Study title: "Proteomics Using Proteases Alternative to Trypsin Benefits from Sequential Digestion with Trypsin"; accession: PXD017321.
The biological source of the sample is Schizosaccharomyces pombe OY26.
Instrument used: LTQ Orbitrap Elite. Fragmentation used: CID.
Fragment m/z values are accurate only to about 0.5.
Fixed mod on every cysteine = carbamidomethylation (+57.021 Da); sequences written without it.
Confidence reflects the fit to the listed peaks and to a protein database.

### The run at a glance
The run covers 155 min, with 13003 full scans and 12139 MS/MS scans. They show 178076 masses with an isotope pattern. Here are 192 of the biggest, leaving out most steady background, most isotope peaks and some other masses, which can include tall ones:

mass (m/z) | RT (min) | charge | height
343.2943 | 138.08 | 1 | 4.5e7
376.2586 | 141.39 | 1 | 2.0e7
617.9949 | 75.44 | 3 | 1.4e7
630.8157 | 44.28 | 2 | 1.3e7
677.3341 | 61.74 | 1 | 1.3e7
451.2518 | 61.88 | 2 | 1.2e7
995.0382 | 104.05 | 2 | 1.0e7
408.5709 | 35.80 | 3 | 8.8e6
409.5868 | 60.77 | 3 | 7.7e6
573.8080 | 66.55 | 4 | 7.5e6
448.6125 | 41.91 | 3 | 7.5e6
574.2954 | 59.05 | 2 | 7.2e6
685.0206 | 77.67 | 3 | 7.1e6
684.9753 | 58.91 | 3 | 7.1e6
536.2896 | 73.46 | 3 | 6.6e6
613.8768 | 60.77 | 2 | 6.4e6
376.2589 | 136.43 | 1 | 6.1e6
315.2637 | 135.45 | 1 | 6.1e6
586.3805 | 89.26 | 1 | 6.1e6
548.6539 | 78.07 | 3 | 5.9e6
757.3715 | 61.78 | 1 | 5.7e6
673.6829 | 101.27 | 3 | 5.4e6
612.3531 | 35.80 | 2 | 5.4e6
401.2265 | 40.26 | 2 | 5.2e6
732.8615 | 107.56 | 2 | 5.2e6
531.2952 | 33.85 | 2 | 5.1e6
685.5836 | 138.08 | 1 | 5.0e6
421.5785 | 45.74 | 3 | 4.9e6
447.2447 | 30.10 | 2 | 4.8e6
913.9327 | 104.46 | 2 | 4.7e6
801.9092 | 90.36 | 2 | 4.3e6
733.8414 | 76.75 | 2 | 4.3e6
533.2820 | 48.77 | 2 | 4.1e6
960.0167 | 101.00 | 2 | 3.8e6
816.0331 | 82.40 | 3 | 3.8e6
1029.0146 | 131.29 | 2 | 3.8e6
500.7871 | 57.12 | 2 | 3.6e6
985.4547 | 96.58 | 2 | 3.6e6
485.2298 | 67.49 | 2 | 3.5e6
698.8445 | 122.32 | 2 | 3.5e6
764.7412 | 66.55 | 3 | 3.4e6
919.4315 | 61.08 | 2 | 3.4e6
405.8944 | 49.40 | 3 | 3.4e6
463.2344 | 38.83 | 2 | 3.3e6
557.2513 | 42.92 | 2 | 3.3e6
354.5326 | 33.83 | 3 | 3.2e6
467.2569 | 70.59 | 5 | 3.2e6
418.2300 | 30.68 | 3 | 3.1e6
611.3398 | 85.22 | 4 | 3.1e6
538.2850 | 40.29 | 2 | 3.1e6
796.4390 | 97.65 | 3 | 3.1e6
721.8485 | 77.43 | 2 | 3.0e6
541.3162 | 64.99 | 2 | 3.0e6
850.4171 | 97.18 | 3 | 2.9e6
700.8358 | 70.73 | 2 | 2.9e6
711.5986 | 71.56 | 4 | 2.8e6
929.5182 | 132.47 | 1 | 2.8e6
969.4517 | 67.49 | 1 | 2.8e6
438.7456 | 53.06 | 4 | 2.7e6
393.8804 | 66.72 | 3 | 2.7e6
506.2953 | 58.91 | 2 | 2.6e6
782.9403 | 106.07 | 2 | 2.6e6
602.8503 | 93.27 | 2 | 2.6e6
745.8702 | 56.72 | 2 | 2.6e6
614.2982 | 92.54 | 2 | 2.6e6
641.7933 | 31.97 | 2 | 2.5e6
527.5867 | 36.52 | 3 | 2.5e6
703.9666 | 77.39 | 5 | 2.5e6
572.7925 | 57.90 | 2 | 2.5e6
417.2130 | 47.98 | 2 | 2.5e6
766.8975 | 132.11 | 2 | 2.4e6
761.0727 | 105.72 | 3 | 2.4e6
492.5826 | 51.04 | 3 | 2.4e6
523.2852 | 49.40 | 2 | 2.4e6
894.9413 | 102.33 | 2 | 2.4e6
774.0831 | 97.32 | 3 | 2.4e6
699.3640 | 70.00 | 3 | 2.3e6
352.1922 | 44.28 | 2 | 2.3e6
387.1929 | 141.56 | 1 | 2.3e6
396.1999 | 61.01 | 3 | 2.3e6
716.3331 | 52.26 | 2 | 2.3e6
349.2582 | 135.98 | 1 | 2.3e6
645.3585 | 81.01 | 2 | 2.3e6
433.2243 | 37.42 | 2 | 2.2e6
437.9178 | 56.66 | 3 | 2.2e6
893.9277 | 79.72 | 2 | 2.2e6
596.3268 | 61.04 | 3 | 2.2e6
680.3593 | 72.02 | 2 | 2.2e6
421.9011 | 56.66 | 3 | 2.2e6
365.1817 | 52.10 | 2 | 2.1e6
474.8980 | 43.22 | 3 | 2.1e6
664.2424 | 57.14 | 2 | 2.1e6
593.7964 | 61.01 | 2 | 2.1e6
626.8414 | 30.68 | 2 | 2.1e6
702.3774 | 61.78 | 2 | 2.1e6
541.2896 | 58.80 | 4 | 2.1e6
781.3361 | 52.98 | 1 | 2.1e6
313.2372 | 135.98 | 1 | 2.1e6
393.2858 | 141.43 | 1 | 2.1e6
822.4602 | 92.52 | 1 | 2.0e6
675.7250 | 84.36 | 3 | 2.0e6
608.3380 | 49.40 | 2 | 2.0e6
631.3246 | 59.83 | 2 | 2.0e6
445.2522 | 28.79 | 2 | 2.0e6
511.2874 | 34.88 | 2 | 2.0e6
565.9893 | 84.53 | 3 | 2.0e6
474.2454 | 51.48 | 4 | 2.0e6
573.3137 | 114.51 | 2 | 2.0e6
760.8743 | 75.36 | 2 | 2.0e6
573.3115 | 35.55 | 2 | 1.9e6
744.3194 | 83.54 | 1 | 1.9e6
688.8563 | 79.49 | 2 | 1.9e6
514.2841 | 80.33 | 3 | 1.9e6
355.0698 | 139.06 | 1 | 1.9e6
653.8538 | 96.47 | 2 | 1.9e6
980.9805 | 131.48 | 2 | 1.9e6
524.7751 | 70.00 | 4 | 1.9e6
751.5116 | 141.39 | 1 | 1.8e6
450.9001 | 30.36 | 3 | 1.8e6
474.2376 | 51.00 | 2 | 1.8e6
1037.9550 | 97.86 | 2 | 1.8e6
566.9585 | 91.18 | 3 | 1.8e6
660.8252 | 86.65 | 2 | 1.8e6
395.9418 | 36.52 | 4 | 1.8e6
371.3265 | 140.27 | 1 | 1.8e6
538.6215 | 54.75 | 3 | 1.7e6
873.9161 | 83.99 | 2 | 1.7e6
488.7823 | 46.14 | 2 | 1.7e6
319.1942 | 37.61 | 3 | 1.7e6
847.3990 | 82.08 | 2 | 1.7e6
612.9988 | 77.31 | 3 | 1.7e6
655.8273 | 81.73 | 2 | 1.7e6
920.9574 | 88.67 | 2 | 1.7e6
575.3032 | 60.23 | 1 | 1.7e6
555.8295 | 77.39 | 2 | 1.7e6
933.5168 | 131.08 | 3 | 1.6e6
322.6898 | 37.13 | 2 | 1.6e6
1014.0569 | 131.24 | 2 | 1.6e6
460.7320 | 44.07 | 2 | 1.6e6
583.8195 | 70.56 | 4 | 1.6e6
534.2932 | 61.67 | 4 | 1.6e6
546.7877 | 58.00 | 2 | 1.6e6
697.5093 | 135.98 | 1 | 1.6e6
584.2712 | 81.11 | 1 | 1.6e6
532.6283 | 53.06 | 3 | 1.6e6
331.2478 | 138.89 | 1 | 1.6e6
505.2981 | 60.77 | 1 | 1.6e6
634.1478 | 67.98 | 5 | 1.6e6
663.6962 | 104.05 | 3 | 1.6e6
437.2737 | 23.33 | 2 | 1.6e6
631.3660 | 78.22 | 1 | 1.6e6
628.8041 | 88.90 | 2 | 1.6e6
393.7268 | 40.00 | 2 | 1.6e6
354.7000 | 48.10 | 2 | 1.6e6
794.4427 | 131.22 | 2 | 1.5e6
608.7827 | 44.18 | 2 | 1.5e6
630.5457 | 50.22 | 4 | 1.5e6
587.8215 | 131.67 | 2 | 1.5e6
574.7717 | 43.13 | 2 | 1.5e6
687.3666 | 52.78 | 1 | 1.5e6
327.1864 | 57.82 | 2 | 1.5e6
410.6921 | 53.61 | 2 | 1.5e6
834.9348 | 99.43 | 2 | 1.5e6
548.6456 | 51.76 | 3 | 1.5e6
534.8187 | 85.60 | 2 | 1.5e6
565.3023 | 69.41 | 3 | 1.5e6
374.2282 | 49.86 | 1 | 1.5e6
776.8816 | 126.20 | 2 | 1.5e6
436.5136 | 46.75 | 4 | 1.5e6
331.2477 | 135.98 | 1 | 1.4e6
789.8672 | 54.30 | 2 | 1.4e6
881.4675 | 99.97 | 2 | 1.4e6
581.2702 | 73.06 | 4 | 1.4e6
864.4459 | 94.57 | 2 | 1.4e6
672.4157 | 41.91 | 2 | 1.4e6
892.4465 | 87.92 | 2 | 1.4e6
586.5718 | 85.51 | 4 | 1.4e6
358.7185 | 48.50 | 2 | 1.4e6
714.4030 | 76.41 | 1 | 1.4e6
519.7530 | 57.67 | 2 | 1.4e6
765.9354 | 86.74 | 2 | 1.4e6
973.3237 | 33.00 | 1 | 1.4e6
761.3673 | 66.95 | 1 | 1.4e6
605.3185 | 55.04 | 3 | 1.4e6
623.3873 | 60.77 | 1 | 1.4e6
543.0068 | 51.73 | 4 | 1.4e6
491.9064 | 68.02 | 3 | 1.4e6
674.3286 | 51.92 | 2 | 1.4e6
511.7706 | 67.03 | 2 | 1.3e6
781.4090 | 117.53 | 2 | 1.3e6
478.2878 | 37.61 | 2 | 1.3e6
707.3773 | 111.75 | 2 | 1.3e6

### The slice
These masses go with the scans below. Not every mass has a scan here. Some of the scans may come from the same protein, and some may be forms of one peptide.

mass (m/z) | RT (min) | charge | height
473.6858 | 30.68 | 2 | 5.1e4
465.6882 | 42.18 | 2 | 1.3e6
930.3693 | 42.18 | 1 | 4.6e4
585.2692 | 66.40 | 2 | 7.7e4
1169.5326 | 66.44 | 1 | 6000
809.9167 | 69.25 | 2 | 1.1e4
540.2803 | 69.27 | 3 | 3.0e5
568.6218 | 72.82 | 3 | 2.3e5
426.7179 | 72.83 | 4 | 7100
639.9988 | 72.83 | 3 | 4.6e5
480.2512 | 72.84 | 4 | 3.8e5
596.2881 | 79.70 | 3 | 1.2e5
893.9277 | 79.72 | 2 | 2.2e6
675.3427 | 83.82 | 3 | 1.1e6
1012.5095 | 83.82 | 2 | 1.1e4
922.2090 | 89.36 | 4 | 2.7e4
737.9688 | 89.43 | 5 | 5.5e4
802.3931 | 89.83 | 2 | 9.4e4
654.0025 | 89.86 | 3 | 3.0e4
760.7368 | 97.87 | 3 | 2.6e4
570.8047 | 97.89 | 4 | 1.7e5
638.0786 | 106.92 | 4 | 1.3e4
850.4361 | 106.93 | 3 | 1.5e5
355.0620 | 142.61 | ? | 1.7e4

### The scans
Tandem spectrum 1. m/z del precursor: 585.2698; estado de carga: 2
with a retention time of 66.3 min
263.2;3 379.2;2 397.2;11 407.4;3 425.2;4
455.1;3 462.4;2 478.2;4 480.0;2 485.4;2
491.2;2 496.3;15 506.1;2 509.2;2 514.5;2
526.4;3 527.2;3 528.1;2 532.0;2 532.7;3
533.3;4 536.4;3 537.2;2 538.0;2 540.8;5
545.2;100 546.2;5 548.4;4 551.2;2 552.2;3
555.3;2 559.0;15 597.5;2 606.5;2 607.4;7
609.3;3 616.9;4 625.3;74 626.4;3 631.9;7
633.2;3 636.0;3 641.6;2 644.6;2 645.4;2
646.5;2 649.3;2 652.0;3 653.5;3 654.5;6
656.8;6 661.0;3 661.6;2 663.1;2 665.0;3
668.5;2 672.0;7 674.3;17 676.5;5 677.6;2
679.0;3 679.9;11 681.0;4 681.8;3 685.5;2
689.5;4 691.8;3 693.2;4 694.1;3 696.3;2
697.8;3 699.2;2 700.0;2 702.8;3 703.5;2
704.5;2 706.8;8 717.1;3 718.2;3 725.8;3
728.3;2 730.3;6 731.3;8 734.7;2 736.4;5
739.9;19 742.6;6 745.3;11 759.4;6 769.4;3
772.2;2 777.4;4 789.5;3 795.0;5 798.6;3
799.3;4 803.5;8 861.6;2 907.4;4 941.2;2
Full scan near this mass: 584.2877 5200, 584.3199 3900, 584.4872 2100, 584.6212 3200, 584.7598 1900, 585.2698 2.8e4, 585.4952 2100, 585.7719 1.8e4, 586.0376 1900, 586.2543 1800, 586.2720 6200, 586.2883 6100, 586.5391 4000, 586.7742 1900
Peak annotations: 263.2: y2, 545.2: y5, 674.3: y6, 745.3: y7, 425.2: b4, 496.3: b5, 625.3: b6, 907.4: b9, 527.2: y5-H2O, 478.2: b5-H2O, 397.2: a4, 546.2: y5+i, 626.4: b6+i
Rank 1: EVPVAEPGQDE (confident, 99%)

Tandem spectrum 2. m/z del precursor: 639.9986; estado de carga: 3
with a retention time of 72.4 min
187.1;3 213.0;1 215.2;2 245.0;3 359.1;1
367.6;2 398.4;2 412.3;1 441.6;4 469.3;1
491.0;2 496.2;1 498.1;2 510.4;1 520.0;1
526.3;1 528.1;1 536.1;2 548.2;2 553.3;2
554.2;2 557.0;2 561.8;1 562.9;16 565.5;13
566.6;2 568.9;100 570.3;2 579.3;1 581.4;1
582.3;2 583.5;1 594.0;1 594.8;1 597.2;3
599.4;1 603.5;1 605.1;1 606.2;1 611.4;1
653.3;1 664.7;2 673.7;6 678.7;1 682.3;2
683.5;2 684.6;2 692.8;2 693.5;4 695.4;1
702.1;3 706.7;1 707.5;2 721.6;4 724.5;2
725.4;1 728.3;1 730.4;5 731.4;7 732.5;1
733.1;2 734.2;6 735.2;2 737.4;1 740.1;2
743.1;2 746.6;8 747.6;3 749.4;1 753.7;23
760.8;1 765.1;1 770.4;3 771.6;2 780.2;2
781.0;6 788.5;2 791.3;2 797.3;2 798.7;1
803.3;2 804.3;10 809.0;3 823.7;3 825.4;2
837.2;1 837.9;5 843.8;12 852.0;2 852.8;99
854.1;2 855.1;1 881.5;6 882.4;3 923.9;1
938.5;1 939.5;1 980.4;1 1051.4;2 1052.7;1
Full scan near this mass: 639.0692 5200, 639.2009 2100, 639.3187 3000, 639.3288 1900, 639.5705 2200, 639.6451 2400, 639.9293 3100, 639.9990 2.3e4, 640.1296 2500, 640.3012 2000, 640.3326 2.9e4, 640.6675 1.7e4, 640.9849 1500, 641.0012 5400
Peak annotations: 245.0: y2, 597.2: y6, 734.2: y7, 881.5: y8, 1051.4: y10, 746.6: y14(2+), 804.3: y15(2+), 852.8: y16(2+), 568.9: y16(3+), 809.0: b15(2+), 187.1: a2, 562.9: y16-H2O(3+) or y16-NH3(3+), 843.8: y16-H2O(2+) or y16-NH3(2+), 735.2: y7+i, 882.4: y8+i
Rank 1: TIPDKQLAAVFHTHGGPE (confident, 99%)

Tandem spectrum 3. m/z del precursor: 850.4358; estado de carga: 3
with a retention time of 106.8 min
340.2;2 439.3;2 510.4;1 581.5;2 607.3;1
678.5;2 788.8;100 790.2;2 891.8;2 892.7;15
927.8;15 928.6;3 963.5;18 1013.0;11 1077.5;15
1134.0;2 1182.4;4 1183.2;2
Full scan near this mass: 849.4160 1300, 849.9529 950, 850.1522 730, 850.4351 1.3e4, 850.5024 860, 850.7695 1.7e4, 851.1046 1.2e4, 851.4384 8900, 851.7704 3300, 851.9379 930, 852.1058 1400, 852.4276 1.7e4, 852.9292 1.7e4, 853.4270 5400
Peak annotations: 927.8: y16(2+), 1013.0: y18(2+), 1077.5: y19(2+), 1182.4: y21(2+), 788.8: y21(3+)
Rank 1: SVPLEVAAPIMCAGITCYRALKE (probable, 90%)

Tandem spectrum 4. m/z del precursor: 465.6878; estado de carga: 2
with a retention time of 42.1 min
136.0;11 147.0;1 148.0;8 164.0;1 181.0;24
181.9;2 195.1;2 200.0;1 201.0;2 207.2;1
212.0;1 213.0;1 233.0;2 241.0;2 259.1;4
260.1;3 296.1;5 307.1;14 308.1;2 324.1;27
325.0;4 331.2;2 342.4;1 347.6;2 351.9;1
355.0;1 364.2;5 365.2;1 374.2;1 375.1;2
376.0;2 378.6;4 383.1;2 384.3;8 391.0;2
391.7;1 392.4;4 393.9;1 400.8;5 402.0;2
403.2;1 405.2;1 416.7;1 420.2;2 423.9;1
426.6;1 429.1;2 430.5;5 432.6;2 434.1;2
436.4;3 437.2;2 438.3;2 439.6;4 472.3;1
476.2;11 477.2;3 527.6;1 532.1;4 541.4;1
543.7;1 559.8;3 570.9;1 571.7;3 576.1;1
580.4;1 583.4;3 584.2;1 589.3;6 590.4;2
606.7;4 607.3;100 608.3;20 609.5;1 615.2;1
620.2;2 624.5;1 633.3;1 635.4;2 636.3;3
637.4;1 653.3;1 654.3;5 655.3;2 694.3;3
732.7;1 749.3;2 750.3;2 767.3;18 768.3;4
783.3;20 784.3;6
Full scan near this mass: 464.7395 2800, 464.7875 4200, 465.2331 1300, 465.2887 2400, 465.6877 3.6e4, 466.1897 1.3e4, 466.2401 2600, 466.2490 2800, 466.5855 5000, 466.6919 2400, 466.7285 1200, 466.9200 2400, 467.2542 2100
Peak annotations: 148.0: y1, 476.2: y4, 607.3: y5, 767.3: y6, 384.3: y6(2+), 324.1: b2, 583.4: b4, 654.3: b5, 783.3: b6, 259.1: y2-H2O, 589.3: y5-H2O, 749.3: y6-H2O, 307.1: b2-NH3, 636.3: b5-H2O, 296.1: a2, 477.2: y4+i, 584.2: b4+i, 590.4: y5-H2O+i, 608.3: y5+i, 637.4: b5-H2O+i, 655.3: b5+i, 768.3: y6+i, 784.3: b6+i
Rank 1: YCMKAEE (confident, 99%)

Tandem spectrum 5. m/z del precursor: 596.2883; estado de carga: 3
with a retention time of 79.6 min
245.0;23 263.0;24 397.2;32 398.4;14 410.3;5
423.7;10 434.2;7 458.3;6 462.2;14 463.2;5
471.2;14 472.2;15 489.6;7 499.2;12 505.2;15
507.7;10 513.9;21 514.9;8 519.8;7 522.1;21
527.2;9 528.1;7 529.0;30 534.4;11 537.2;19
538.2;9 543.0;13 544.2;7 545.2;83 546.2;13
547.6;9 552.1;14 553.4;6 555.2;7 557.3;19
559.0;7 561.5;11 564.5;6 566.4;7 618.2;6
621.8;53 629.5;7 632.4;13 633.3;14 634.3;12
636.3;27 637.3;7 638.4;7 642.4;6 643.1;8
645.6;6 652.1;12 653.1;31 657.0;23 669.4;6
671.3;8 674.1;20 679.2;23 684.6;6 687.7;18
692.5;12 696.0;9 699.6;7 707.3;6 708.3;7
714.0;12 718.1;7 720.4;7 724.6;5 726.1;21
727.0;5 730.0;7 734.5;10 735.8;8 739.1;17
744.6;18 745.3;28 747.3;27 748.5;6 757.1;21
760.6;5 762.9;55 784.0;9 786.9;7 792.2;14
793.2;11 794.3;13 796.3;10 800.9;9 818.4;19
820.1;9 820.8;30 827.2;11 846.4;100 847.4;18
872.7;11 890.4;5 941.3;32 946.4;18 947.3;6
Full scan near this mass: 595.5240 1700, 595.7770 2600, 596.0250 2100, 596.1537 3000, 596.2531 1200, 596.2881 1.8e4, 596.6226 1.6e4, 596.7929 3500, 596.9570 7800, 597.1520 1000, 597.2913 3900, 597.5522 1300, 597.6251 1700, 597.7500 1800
Against scan 1, the neutral mass is about 617.32 Da heavier. Shared peaks include that scan's y2, y5, y6 and y7.
Peak annotations: 263.0: y2, 545.2: y5, 674.1: y6, 745.3: y7, 941.3: y9, 618.2: b5, 747.3: b6, 846.4: b7, 423.7: b7(2+), 557.3: b10(2+), 621.8: b11(2+), 762.9: b14(2+), 820.8: b15(2+), 527.2: y5-H2O, 471.2: b4-H2O, 818.4: a7, 245.0: y2-H2O or b4(2+), 472.2: b8(2+) or b4-NH3, 546.2: y5+i, 847.4: b7+i
Rank 1: NVKFEEVPVAEPGQDE (confident, 99%)

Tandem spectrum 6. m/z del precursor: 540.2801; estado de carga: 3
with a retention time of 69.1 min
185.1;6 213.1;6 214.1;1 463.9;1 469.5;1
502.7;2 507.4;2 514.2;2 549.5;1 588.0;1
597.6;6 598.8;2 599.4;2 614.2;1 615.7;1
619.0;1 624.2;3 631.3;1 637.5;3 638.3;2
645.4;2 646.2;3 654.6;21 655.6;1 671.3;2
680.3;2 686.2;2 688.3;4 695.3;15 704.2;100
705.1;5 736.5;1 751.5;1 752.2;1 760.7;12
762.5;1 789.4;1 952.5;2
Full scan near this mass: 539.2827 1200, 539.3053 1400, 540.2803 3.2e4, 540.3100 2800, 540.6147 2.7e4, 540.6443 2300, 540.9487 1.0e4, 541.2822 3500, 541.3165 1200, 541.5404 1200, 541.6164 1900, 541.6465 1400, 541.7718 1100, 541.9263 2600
Peak annotations: 688.3: y6, 597.6: y10(2+), 654.6: y11(2+), 704.2: y12(2+), 760.7: y13(2+), 213.1: b2, 624.2: b11(2+), 645.4: y11-H2O(2+), 185.1: a2, 695.3: y12-H2O(2+) or y12-NH3(2+)
Rank 1: VLVNIKYTGVCHTD (confident, 99%)

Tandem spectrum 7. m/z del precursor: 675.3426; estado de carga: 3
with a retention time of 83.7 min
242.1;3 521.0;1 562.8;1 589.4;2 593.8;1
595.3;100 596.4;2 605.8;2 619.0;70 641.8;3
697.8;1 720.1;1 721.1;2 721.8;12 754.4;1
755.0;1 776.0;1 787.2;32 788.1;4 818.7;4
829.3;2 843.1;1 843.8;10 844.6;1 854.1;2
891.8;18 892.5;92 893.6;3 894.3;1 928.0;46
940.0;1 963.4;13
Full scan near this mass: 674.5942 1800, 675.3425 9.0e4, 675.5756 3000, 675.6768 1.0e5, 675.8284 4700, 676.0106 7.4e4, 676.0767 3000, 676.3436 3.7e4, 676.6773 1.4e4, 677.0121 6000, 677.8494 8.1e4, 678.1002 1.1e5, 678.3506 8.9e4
Peak annotations: 605.8: y10(2+), 641.8: y11(2+), 721.8: y12(2+), 787.2: y13(2+), 843.8: y14(2+), 891.8: y15(2+), 595.3: y15(3+), 619.0: y16(3+), 963.4: y17(2+), 242.1: b3, 818.7: b15(2+)
Rank 1: VAAPIMCAGITCYRALKE (confident, 99%)

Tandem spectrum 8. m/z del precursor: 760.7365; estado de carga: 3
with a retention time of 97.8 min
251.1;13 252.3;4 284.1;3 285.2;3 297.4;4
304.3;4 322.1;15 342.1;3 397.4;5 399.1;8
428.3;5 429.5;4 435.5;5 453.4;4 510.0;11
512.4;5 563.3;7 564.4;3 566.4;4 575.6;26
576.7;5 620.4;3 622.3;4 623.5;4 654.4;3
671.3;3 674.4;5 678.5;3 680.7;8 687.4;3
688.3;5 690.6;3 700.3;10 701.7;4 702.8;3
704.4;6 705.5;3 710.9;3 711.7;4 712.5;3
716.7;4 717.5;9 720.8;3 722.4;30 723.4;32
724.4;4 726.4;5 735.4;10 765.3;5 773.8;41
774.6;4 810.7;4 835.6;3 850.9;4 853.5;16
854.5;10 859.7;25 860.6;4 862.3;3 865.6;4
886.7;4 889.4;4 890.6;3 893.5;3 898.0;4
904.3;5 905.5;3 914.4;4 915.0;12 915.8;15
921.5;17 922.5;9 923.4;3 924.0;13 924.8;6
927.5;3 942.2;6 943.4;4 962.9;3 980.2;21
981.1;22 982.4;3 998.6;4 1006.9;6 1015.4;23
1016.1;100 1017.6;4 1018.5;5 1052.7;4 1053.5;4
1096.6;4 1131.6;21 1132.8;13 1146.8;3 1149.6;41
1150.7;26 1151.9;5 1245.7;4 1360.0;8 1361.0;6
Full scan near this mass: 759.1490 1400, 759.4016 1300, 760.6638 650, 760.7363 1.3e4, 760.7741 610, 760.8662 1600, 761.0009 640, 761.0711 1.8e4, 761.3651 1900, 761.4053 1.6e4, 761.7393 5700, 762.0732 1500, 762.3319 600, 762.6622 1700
Peak annotations: 285.2: y2, 342.1: y3, 399.1: y4, 512.4: y5, 722.4: y7, 853.5: y8, 1052.7: y10, 1149.6: y11, 575.6: y11(2+), 680.7: y13(2+), 773.8: y14(2+), 859.7: y16(2+), 980.2: y18(2+), 1015.4: y19(2+), 723.4: y20(3+), 251.1: b2, 322.1: b3, 563.3: b5, 620.4: b6, 735.4: b7, 921.5: b8, 1018.5: b9, 1131.6: b10, 998.6: b19(2+), 704.4: y7-H2O, 510.0: b9(2+) or y14-H2O(3+), 564.4: b5+i, 705.5: y7-H2O+i, 854.5: y8+i, 922.5: b8+i, 1132.8: b10+i, 1150.7: y11+i
Rank 1: LHALQGDWPLPAKMPLIGGHE (confident, 99%)

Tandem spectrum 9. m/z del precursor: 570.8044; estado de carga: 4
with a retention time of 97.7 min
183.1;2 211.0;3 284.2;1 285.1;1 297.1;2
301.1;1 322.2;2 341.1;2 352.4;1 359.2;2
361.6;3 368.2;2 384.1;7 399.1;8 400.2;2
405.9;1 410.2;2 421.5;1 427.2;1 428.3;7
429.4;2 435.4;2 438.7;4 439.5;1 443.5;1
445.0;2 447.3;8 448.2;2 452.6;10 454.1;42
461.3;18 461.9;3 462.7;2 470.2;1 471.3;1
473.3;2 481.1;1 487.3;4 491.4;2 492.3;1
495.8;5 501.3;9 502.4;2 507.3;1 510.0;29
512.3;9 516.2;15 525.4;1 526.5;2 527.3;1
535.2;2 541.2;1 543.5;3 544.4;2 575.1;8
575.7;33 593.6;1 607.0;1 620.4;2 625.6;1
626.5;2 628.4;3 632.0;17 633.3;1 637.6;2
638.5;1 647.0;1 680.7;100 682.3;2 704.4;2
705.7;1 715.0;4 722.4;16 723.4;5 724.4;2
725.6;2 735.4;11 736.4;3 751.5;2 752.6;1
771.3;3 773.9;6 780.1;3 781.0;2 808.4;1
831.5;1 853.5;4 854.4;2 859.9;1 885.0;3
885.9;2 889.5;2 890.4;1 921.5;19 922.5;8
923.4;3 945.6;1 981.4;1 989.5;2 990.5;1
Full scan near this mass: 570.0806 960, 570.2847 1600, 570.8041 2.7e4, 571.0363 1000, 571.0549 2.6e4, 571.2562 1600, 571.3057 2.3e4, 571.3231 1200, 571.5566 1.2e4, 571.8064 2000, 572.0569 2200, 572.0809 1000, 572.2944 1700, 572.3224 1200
Same neutral mass as scan 8, in a different charge state and at about the same time. The peaks in common include that scan's b7, b8, y4, y5, y7, y8, y11(2+) and y13(2+).
Peak annotations: 399.1: y4, 512.3: y5, 722.4: y7, 853.5: y8, 575.7: y11(2+), 632.0: y12(2+), 680.7: y13(2+), 454.1: y13(3+), 516.2: y14(3+), 735.4: b7, 921.5: b8, 461.3: b8(2+), 780.1: b14(2+), 885.0: b16(2+), 510.0: b9(2+) or y14-H2O(3+), 400.2: y4+i, 723.4: y7+i, 736.4: b7+i, 854.4: y8+i, 922.5: b8+i
Rank 1: LHALQGDWPLPAKMPLIGGHE (confident, 99%)

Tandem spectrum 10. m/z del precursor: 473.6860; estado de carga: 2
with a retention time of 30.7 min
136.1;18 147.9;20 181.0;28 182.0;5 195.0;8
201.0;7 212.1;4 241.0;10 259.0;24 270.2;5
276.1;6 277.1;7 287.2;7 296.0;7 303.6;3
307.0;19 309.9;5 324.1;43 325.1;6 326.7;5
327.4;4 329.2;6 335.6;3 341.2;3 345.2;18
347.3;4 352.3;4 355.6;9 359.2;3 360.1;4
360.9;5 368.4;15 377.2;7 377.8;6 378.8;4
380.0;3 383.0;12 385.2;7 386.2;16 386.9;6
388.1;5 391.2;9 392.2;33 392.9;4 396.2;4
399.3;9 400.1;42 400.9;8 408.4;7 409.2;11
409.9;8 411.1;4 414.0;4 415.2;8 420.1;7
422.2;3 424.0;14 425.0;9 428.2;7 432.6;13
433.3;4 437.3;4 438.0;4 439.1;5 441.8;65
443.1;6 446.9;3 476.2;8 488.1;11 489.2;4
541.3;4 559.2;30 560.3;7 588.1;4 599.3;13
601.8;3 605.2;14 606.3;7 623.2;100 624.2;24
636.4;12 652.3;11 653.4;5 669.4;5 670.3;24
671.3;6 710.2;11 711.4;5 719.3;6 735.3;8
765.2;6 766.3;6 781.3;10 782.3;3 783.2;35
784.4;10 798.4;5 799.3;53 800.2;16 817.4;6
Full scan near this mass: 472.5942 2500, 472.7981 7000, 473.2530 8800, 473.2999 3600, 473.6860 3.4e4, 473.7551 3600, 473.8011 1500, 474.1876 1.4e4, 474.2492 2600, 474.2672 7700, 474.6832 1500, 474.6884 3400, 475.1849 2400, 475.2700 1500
Compared with scan 4, this peptide measures about 16.00 Da heavier. Shared peaks include that scan's b2, y1 and y4. Moved by the same mass: scan 4's b4 to 599.3, b5 to 670.3, b6 to 799.3, y5 to 623.2, y6 to 783.2.
Peak annotations: 147.9: y1, 277.1: y2, 476.2: y4, 623.2: y5, 783.2: y6, 392.2: y6(2+), 324.1: b2, 599.3: b4, 670.3: b5, 799.3: b6, 400.1: b6(2+), 259.0: y2-H2O, 605.2: y5-H2O, 765.2: y6-H2O, 766.3: y6-NH3, 781.3: b6-H2O, 296.0: a2, 443.1: a3, 624.2: y5+i, 671.3: b5+i, 784.4: y6+i, 800.2: b6+i
Rank 1: YCM(ox)KAEE (confident, 99%)

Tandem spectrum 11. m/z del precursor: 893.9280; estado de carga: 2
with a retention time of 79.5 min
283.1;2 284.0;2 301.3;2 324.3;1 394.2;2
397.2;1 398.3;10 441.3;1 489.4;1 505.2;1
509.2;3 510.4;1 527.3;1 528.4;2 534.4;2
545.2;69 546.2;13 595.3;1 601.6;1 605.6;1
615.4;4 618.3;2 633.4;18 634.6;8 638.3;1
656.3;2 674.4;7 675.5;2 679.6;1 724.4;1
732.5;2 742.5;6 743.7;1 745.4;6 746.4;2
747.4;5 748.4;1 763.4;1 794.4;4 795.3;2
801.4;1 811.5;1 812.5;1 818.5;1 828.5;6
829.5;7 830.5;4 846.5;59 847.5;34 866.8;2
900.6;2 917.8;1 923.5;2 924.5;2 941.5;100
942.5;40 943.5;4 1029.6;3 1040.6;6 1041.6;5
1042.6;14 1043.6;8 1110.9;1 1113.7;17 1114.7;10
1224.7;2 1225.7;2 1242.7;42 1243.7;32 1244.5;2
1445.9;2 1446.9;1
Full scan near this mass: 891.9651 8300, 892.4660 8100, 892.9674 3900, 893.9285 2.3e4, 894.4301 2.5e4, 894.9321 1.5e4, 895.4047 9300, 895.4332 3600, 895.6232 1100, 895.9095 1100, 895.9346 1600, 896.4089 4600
The same neutral mass as scan 5, in a different charge state and at about the same time. Shared peaks include that scan's b5, b6, b7, y5, y6, y7 and y9.
Peak annotations: 545.2: y5, 674.4: y6, 745.4: y7, 941.5: y9, 1040.6: y10, 618.3: b5, 747.4: b6, 846.5: b7, 943.5: b8, 1042.6: b9, 1113.7: b10, 1242.7: b11, 656.3: y6-H2O, 923.5: y9-H2O, 828.5: b7-H2O, 829.5: b7-NH3, 1224.7: b11-H2O, 546.2: y5+i, 675.5: y6+i, 746.4: y7+i, 748.4: b6+i, 830.5: b7-NH3+i, 847.5: b7+i, 942.5: y9+i, 1041.6: y10+i, 1043.6: b9+i, 1114.7: b10+i, 1243.7: b11+i
Rank 1: NVKFEEVPVAEPGQDE (confident, 99%)

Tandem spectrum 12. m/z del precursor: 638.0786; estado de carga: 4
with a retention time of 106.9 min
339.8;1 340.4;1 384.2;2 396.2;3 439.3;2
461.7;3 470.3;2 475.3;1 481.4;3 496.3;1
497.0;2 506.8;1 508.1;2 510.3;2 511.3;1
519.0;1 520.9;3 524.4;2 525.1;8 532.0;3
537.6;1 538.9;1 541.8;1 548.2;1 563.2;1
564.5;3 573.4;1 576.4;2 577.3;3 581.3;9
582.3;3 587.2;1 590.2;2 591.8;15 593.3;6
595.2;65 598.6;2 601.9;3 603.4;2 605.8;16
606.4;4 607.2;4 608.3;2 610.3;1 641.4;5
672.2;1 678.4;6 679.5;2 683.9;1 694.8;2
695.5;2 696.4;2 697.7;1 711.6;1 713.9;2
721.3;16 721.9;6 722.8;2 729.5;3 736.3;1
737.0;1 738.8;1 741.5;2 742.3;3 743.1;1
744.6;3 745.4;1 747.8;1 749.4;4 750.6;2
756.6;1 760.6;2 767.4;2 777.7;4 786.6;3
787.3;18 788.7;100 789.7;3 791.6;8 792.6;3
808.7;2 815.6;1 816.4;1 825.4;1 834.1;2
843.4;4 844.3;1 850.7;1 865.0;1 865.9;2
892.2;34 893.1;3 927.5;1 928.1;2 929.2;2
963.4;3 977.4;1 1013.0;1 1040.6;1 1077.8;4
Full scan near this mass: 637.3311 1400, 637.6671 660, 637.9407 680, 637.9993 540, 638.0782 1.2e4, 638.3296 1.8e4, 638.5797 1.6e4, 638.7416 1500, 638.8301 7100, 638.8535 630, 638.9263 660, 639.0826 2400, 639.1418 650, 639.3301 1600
Against scan 7, this peptide measures about 525.28 Da heavier. Shared peaks include that scan's y10(2+), y11(2+), y12(2+), y13(2+), y14(2+), y15(2+) and y15(3+).
Peak annotations: 605.8: y10(2+), 641.4: y11(2+), 721.3: y12(2+), 787.3: y13(2+), 525.1: y13(3+), 843.4: y14(2+), 892.2: y15(2+), 595.2: y15(3+), 788.7: y21(3+), 678.4: b7-H2O, 679.5: b7-H2O+i
Rank 1: SVPLEVAAPIMCAGITCYRALKE (confident, 99%)

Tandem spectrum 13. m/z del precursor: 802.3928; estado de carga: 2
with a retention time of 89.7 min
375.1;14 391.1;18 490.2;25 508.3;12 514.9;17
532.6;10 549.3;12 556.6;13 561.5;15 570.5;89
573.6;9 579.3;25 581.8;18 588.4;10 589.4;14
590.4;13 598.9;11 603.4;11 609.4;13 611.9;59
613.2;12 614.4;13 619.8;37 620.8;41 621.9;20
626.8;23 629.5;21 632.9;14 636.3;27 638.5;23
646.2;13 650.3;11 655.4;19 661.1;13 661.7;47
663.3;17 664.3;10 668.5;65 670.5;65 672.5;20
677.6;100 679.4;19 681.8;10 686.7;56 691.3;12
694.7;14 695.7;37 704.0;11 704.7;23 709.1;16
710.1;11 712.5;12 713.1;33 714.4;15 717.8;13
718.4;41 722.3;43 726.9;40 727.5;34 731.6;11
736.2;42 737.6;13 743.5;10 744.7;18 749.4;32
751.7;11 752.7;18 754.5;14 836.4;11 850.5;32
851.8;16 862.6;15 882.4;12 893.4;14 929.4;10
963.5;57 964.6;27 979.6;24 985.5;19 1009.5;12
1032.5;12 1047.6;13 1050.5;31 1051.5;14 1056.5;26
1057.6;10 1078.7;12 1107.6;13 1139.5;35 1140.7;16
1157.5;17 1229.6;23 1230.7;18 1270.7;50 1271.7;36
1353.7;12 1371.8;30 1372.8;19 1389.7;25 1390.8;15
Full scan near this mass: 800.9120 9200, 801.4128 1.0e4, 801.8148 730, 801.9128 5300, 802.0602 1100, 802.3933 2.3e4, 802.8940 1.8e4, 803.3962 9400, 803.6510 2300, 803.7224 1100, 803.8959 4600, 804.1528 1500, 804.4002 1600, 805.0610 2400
Peak annotations: 754.5: y7, 882.4: y8, 1229.6: y11, 1389.7: y12, 695.7: y12(2+), 375.1: b3, 609.4: b5, 722.3: b6, 850.5: b7, 963.5: b8, 1050.5: b9, 1107.6: b10, 1270.7: b11, 1371.8: b12, 736.2: b13(2+), 1032.5: b9-H2O, 1353.7: b12-H2O, 964.6: b8+i, 1051.5: b9+i, 1230.7: y11+i, 1271.7: b11+i, 1372.8: b12+i, 1390.8: y12+i
Rank 1: TICPHIQLSGYTVD (confident, 99%)

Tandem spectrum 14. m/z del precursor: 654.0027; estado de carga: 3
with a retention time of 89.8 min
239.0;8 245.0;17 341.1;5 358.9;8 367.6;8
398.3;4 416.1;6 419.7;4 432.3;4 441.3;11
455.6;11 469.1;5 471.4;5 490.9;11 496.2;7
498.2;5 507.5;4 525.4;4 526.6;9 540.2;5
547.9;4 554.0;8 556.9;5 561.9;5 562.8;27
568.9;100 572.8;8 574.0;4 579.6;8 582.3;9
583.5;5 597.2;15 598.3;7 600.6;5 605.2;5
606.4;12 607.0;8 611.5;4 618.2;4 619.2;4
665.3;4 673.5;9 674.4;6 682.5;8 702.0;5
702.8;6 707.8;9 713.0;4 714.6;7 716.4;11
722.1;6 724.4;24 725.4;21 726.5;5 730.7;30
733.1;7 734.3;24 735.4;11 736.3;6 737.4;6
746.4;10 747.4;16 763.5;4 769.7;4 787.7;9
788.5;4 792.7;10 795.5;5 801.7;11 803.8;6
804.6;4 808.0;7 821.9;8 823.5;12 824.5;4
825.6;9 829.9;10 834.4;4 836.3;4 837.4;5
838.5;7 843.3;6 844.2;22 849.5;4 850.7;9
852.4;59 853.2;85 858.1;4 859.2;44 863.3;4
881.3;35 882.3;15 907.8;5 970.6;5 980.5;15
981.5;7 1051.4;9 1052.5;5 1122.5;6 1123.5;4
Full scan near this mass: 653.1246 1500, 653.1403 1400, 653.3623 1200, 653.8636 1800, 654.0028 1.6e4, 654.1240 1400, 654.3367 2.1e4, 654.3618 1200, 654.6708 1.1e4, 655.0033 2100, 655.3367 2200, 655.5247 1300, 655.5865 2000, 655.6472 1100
Against scan 2, the neutral mass is about 42.01 Da heavier. Shared peaks include scan 2's y2, y6, y7, y8, y10, y14(2+), y16(2+) and y16(3+). Shifted by that mass, divided by the ion's charge: that scan's b15(2+) to 829.9.
Peak annotations: 245.0: y2, 496.2: y5, 597.2: y6, 734.3: y7, 367.6: y7(2+), 881.3: y8, 441.3: y8(2+), 1051.4: y10, 526.6: y10(2+), 1122.5: y11, 746.4: y14(2+), 852.4: y16(2+), 568.9: y16(3+), 606.4: y17(3+), 469.1: b4, 838.5: b7, 801.7: b14(2+), 829.9: b15(2+), 572.8: b16(3+), 341.1: y4-H2O, 490.9: b9(2+) or y9(2+), 673.5: b12-H2O(2+) or y13-H2O(2+), 682.5: y13(2+) or b12(2+), 980.5: b9 or y9, 598.3: y6+i, 735.4: y7+i, 882.3: y8+i, 1052.5: y10+i, 1123.5: y11+i
Rank 1: (ac)-TIPDKQLAAVFHTHGGPE (confident, 99%)

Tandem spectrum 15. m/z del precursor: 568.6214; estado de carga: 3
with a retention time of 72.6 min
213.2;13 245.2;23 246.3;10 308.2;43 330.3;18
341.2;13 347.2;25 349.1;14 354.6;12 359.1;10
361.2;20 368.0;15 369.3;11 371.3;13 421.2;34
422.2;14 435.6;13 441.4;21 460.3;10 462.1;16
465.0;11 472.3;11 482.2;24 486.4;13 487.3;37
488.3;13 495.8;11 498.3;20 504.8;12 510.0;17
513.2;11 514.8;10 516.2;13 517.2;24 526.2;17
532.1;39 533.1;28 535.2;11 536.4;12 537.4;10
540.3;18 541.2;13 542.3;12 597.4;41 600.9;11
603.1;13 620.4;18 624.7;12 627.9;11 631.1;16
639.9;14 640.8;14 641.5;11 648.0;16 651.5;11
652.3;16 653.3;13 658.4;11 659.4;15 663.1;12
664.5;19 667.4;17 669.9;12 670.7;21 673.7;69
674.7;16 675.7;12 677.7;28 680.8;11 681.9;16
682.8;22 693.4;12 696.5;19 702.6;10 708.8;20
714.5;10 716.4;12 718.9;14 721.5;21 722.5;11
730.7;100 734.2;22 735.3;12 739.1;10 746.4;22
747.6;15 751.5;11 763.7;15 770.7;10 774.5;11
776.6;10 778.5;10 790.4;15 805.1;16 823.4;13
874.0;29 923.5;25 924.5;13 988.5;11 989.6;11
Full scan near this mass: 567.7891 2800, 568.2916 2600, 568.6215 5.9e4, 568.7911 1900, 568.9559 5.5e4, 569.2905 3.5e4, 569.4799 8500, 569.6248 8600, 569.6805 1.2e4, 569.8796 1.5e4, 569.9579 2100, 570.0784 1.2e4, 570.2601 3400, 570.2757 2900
Against scan 14, the neutral mass is about 256.14 Da lighter. The peaks in common include that scan's y2 and y6. Shifted by that mass, divided by the ion's charge: that scan's b4 to 213.2 (b2 here), b14(2+) to 673.7 (b12(2+) here).
Peak annotations: 245.2: y2, 597.4: y6, 213.2: b2, 673.7: b12(2+), 730.7: b14(2+), 341.2: b3 or y4-H2O
Rank 1: PDKQLAAVFHTHGGPE (confident, 99%)

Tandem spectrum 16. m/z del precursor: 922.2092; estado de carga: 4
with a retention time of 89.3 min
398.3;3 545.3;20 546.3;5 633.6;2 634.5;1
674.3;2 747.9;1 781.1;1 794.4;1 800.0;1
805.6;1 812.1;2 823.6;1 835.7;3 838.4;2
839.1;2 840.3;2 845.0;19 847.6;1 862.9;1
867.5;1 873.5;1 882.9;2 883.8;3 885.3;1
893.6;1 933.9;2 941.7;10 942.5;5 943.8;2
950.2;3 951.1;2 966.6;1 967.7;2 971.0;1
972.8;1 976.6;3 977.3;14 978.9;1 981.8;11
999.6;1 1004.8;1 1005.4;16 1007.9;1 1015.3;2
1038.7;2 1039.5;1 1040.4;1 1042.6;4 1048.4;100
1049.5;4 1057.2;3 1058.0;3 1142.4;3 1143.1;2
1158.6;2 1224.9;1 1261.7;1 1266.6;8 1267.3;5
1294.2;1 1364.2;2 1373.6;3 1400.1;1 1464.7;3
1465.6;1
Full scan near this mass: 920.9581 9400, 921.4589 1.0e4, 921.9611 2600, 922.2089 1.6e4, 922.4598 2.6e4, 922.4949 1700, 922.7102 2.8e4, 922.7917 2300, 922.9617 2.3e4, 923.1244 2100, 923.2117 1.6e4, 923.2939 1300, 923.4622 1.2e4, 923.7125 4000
Peak annotations: 545.3: y5, 883.8: y24(3+), 1057.2: b20(2+), 1364.2: b25-H2O(2+), 941.7: b18-H2O(2+) or y9, 546.3: y5+i
Rank 1: TIPDKQLAAVFHTHGGPENVKFEEVPVAEPGQDE (probable, 90%)

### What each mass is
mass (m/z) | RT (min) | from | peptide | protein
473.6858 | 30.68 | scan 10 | YCM(ox)KAEE | adh1
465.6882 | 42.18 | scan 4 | YCMKAEE | adh1
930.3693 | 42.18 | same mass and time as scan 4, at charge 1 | YCMKAEE | adh1
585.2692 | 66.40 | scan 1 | EVPVAEPGQDE | adh1
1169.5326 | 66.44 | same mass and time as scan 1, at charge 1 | EVPVAEPGQDE | adh1
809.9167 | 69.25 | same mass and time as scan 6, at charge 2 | VLVNIKYTGVCHTD | adh1
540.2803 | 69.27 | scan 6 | VLVNIKYTGVCHTD | adh1
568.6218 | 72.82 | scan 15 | PDKQLAAVFHTHGGPE | adh1
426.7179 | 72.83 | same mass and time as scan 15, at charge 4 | PDKQLAAVFHTHGGPE | adh1
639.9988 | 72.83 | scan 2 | TIPDKQLAAVFHTHGGPE | adh1
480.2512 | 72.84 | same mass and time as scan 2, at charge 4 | TIPDKQLAAVFHTHGGPE | adh1
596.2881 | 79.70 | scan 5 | NVKFEEVPVAEPGQDE | adh1
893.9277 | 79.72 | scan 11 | NVKFEEVPVAEPGQDE | adh1
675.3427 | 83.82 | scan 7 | VAAPIMCAGITCYRALKE | adh1
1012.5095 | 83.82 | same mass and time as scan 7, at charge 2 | VAAPIMCAGITCYRALKE | adh1
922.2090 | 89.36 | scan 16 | TIPDKQLAAVFHTHGGPENVKFEEVPVAEPGQDE | adh1
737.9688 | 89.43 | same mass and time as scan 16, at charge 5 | TIPDKQLAAVFHTHGGPENVKFEEVPVAEPGQDE | adh1
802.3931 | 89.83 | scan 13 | TICPHIQLSGYTVD | adh1
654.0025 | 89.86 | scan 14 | (ac)-TIPDKQLAAVFHTHGGPE | adh1
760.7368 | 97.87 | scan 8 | LHALQGDWPLPAKMPLIGGHE | adh1
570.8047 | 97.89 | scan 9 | LHALQGDWPLPAKMPLIGGHE | adh1
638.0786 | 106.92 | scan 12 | SVPLEVAAPIMCAGITCYRALKE | adh1
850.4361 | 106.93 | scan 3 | SVPLEVAAPIMCAGITCYRALKE | adh1
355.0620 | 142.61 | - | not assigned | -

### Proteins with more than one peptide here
- Scans 1, 2, 3, 4, 5, 6, 7, 8, 9, 10, 11, 12, 13, 14, 15 and 16: 11 peptides of Alcohol dehydrogenase (adh1, P00332). These scans cover residues 2-70, 105-125 and 145-167 of its 350 residues.